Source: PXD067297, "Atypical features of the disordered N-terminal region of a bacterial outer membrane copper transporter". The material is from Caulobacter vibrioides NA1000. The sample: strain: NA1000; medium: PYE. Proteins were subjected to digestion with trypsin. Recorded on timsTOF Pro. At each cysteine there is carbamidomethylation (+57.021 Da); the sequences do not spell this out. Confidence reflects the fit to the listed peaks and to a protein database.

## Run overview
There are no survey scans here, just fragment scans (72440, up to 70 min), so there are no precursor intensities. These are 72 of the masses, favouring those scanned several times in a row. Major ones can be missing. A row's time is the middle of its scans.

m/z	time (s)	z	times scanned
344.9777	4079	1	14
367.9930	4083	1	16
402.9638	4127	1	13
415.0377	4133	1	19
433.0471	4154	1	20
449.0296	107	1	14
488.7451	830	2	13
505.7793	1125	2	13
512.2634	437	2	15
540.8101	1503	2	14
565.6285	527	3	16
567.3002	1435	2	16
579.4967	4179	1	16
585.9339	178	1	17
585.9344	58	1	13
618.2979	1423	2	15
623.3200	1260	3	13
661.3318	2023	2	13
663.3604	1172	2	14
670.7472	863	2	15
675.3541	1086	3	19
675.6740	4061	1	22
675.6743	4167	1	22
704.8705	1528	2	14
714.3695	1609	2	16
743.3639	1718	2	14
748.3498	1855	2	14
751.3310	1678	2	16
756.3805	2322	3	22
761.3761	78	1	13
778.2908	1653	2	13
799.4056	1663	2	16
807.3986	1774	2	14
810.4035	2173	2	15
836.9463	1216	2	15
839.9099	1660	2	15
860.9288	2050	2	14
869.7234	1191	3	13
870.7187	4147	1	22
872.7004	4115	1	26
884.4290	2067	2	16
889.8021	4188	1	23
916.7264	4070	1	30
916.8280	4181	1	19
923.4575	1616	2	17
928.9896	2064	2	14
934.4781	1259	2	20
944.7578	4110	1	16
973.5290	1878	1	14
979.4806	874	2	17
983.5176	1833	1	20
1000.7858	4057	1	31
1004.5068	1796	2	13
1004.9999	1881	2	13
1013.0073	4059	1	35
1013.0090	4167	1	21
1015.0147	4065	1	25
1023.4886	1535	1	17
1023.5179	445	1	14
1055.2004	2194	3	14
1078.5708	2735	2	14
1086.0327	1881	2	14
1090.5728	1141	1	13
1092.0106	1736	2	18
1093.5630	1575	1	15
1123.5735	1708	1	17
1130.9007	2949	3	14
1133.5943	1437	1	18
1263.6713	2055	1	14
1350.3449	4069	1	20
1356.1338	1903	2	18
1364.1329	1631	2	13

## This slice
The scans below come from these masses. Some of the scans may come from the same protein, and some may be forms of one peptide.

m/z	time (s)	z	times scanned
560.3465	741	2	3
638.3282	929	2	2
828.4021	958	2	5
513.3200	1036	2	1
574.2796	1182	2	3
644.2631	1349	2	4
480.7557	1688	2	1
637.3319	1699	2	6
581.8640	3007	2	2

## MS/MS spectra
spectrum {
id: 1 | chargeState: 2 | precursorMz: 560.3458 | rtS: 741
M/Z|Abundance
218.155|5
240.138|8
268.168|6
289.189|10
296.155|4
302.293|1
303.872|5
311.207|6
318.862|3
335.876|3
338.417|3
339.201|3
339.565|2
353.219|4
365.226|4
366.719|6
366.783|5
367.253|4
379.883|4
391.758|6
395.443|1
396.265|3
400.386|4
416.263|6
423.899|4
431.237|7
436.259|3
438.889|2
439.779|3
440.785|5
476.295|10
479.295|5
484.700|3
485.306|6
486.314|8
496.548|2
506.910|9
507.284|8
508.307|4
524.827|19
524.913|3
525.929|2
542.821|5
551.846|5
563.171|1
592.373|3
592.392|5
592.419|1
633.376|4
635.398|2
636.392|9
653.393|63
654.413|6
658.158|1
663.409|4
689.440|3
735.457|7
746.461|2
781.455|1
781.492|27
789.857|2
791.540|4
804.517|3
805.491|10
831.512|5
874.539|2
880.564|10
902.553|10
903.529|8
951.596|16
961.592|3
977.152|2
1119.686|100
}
Fragment assignments:
y3+ +AAK	289.189
y5+ +PV	485.306
y7+ +PA	653.393
y8+ +K	781.492
y9+ +V	880.564
y9++	440.785
y10+ +A	951.596
y10++	476.295
y11++ +P	524.827
b3+ +APA	240.138
b4+ +V	339.201
b7+ +KPA	635.398
b8++ +P	366.719
b9+ +V	831.512
b9++	416.263
b10+ +A	902.553
a4+	311.207
precursor+	1119.686
Proposed sequence: APAVKPAPVAAK
Reliability: 99%
Protein: Uncharacterized protein (CCNA_02219, A0A0H3C9A3)

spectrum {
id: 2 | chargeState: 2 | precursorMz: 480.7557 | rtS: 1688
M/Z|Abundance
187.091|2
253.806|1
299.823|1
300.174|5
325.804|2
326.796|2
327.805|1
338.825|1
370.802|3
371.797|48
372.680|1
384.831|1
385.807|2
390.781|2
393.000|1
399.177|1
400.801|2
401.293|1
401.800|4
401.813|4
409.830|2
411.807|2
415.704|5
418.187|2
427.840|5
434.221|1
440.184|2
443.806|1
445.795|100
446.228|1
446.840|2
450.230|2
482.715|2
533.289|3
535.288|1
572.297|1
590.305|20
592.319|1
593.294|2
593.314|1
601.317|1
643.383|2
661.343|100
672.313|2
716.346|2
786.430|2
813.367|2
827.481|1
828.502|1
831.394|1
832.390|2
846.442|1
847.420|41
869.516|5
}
Fragment assignments:
y3+ +QMR	434.221
y4+ +V	533.289
y5+ +G	590.305
y6+ +A	661.343
y7+ +W	847.420
b2+ +IW	300.174
y7-NH3++	415.704
Proposed sequence: IWAGVQMR
Reliability: 99%
Protein: NADH-quinone oxidoreductase subunit H (nuoH, Q9A6Y1)

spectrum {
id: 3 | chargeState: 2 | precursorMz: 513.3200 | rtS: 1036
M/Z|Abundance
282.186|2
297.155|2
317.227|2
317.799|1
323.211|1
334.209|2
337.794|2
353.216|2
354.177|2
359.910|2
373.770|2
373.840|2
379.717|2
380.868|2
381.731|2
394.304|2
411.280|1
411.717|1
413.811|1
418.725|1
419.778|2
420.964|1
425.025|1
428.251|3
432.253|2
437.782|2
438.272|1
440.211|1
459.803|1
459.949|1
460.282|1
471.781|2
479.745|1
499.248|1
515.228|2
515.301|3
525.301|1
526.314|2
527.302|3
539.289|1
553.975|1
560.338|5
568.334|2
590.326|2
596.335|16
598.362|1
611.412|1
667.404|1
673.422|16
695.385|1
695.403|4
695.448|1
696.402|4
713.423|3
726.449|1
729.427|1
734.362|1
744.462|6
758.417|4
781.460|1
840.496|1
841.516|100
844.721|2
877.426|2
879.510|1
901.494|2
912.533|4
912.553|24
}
Fragment assignments:
y4+	432.253
y5+ +K	560.338
y6+ +I	673.422
y7+ +A	744.462
y8+ +P	841.516
y9+ +A	912.553
b3+ +IAP	282.186
b4+ +A	353.216
y7-H2O+	726.449
b8-H2O++	381.731
internal AIKD	428.251
internal PAIKD	525.301
Proposed sequence: IAPAIKDAVK
Reliability: 99%
Protein: Colicin V production protein CvpA (CCNA_01731, A0A0H3CA62)

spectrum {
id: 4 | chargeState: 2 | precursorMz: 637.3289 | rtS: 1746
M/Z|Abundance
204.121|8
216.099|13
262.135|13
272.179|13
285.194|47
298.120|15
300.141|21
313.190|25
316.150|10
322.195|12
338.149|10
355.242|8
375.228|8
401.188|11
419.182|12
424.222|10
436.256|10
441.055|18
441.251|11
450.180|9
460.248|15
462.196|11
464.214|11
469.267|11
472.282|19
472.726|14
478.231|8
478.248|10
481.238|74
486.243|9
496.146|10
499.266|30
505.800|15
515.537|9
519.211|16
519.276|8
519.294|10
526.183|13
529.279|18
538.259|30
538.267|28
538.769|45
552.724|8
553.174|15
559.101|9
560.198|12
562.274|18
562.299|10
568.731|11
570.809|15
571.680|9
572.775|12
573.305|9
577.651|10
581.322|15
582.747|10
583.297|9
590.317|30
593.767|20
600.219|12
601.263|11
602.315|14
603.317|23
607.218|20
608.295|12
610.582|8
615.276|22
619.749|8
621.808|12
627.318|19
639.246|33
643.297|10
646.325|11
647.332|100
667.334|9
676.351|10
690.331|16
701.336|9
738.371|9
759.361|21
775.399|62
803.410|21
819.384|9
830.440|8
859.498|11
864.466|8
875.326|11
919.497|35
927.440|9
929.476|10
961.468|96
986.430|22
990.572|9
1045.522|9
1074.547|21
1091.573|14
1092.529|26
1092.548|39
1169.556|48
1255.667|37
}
Fragment assignments:
y2+ +DK	262.135
y3+ +I	375.228
y5+ +GS	519.276
y6+ +A	590.317
y7+ +G	647.332
y8+ +Q	775.399
y9+ +W	961.468
y9++	481.238
y10+ +I	1074.547
y11++ +A	573.305
b4+	313.190
b5+ +W	499.266
b6+ +Q	627.318
y9-NH3++	472.726
y10-NH3++	529.279
b8-NH3+	738.371
a4+	285.194
internal AGS	216.099
internal SID	316.150
Proposed sequence: GAAIWQGAGSIDK
Reliability: 99%
Protein: Uncharacterized protein (CCNA_02219, A0A0H3C9A3)

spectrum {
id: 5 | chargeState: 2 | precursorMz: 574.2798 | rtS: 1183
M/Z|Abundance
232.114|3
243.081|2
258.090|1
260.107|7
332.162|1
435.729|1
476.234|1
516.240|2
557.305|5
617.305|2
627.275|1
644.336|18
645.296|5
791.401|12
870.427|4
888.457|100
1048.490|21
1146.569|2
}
Fragment assignments:
y6+	557.305
y7+ +S	644.336
y8+ +F	791.401
y9+ +P	888.457
y10+ +C	1048.490
b2+ +VC	260.107
y9-H2O++	435.729
y10-NH3++	516.240
a2+	232.114
internal CP	258.090
internal PFS	332.162
Proposed sequence: VCPFSGANAPK
Reliability: 99%
Protein: Small ribosomal subunit protein bS18 (rpsR, B8GVN5)

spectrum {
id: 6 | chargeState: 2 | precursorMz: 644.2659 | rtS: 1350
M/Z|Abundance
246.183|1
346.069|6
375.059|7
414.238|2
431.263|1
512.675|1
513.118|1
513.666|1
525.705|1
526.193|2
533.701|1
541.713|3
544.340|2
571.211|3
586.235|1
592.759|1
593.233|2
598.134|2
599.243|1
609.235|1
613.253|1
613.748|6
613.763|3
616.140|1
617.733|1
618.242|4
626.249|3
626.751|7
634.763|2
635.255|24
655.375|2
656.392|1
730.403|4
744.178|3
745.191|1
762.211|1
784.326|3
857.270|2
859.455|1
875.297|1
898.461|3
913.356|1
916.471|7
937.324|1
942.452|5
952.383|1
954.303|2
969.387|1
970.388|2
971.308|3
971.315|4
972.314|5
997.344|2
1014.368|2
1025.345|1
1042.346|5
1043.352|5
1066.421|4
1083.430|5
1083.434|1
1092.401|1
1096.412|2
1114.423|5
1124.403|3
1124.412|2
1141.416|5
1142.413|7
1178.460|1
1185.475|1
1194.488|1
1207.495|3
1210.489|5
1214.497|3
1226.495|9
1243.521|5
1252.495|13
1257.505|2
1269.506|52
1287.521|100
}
Fragment assignments: none
Proposed sequence: no reliable match

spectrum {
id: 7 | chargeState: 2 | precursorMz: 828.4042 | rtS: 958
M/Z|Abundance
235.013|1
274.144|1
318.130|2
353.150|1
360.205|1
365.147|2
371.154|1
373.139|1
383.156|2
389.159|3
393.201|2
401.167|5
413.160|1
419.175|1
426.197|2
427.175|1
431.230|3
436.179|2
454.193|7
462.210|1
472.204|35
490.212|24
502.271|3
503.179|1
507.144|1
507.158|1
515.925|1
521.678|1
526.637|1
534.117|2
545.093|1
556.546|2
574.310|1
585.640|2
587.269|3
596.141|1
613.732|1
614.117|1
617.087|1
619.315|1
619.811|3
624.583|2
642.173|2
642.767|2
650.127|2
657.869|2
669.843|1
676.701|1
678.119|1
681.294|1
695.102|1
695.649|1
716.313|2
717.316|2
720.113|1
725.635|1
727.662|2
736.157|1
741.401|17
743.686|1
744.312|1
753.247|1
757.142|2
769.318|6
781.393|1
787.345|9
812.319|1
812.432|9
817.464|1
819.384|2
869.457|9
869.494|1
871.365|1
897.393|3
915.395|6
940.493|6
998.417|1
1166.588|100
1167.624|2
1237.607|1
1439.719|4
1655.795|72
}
Fragment assignments:
y4+	360.205
y5+ +A	431.230
y6+ +A	502.271
y9+ +PAA	741.401
y10+ +A	812.432
y11+ +G	869.457
y12+ +A	940.493
y14+ +PE	1166.588
y15+ +A	1237.607
y15++	619.315
y16++ +T	669.843
y17+ +T	1439.719
b3+ +TDT	318.130
b4+ +T	419.175
b5+ +A	490.212
b6+ +P	587.269
b7+ +E	716.313
b8+ +A	787.345
b10+ +GA	915.395
b4-H2O+	401.167
b5-H2O+	472.204
b10-H2O+	897.393
precursor-H2O++	819.384
precursor+	1655.795
internal PEAGA	426.197
Proposed sequence: TDTTAPEAGAPAAAAGGAR
Reliability: 99%
Protein: Small ribosomal subunit protein bS18 (rpsR, B8GVN5)

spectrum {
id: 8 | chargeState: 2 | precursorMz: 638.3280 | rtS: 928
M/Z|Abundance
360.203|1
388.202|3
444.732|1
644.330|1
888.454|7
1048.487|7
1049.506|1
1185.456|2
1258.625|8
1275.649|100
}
Against scan 5, the neutral mass is about 128.10 Da heavier. Recurring here: scan 5's y7+, y9+ and y10+. Shifted by that mass: that scan's b2+ to 388.202 (b3+ here).
Fragment assignments:
y7+	644.330
y9+ +PF	888.454
y9++	444.732
y10+ +C	1048.487
b3+ +KVC	388.202
a3+	360.203
precursor+	1275.649
Proposed sequence: KVCPFSGANAPK
Reliability: 90%
Protein: Small ribosomal subunit protein bS18 (rpsR, B8GVN5)

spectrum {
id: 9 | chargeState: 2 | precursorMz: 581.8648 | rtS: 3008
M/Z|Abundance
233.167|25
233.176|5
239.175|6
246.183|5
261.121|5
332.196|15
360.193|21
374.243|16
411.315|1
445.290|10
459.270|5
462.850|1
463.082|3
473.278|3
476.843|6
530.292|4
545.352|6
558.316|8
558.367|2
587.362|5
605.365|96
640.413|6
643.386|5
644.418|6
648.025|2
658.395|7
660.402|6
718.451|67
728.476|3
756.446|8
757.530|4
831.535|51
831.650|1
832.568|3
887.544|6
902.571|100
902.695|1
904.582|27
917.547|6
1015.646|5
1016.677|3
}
Fragment assignments:
y2+ +VK	246.183
y5+ +PYV	605.365
y6+ +L	718.451
y7+ +L	831.535
y8+ +A	902.571
y9+ +L	1015.646
b3+ +FLA	332.196
b5+ +LL	558.367
b8+ +PYV	917.547
a2+	233.167
internal PYV	360.193
internal LPYV	473.278
Proposed sequence: FLALLPYVVK
Reliability: 99%
Protein: Small ribosomal subunit protein bS18 (rpsR, B8GVN5)

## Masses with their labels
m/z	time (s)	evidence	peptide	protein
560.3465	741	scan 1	APAVKPAPVAAK	Uncharacterized protein (A0A0H3C9A3)
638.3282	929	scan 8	KVCPFSGANAPK	rpsR
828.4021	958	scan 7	TDTTAPEAGAPAAAAGGAR	rpsR
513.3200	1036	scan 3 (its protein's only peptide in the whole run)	IAPAIKDAVK	Colicin V production protein CvpA (A0A0H3CA62) (rests on one peptide)
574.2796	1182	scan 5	VCPFSGANAPK	rpsR
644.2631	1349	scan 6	unassigned	-
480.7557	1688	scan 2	IWAGVQMR	nuoH
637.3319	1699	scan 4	GAAIWQGAGSIDK	Uncharacterized protein (A0A0H3C9A3)
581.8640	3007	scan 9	FLALLPYVVK	rpsR

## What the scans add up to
- Scans 1 and 4: 2 peptides of Uncharacterized protein (CCNA_02219, A0A0H3C9A3). These scans cover residues 115-127 and 219-230 of its 262 residues.
- Scans 5, 7, 8 and 9: 4 peptides of Small ribosomal subunit protein bS18 (rpsR, B8GVN5). These scans cover residues 2-20, 28-39 and 83-92 of its 92 residues.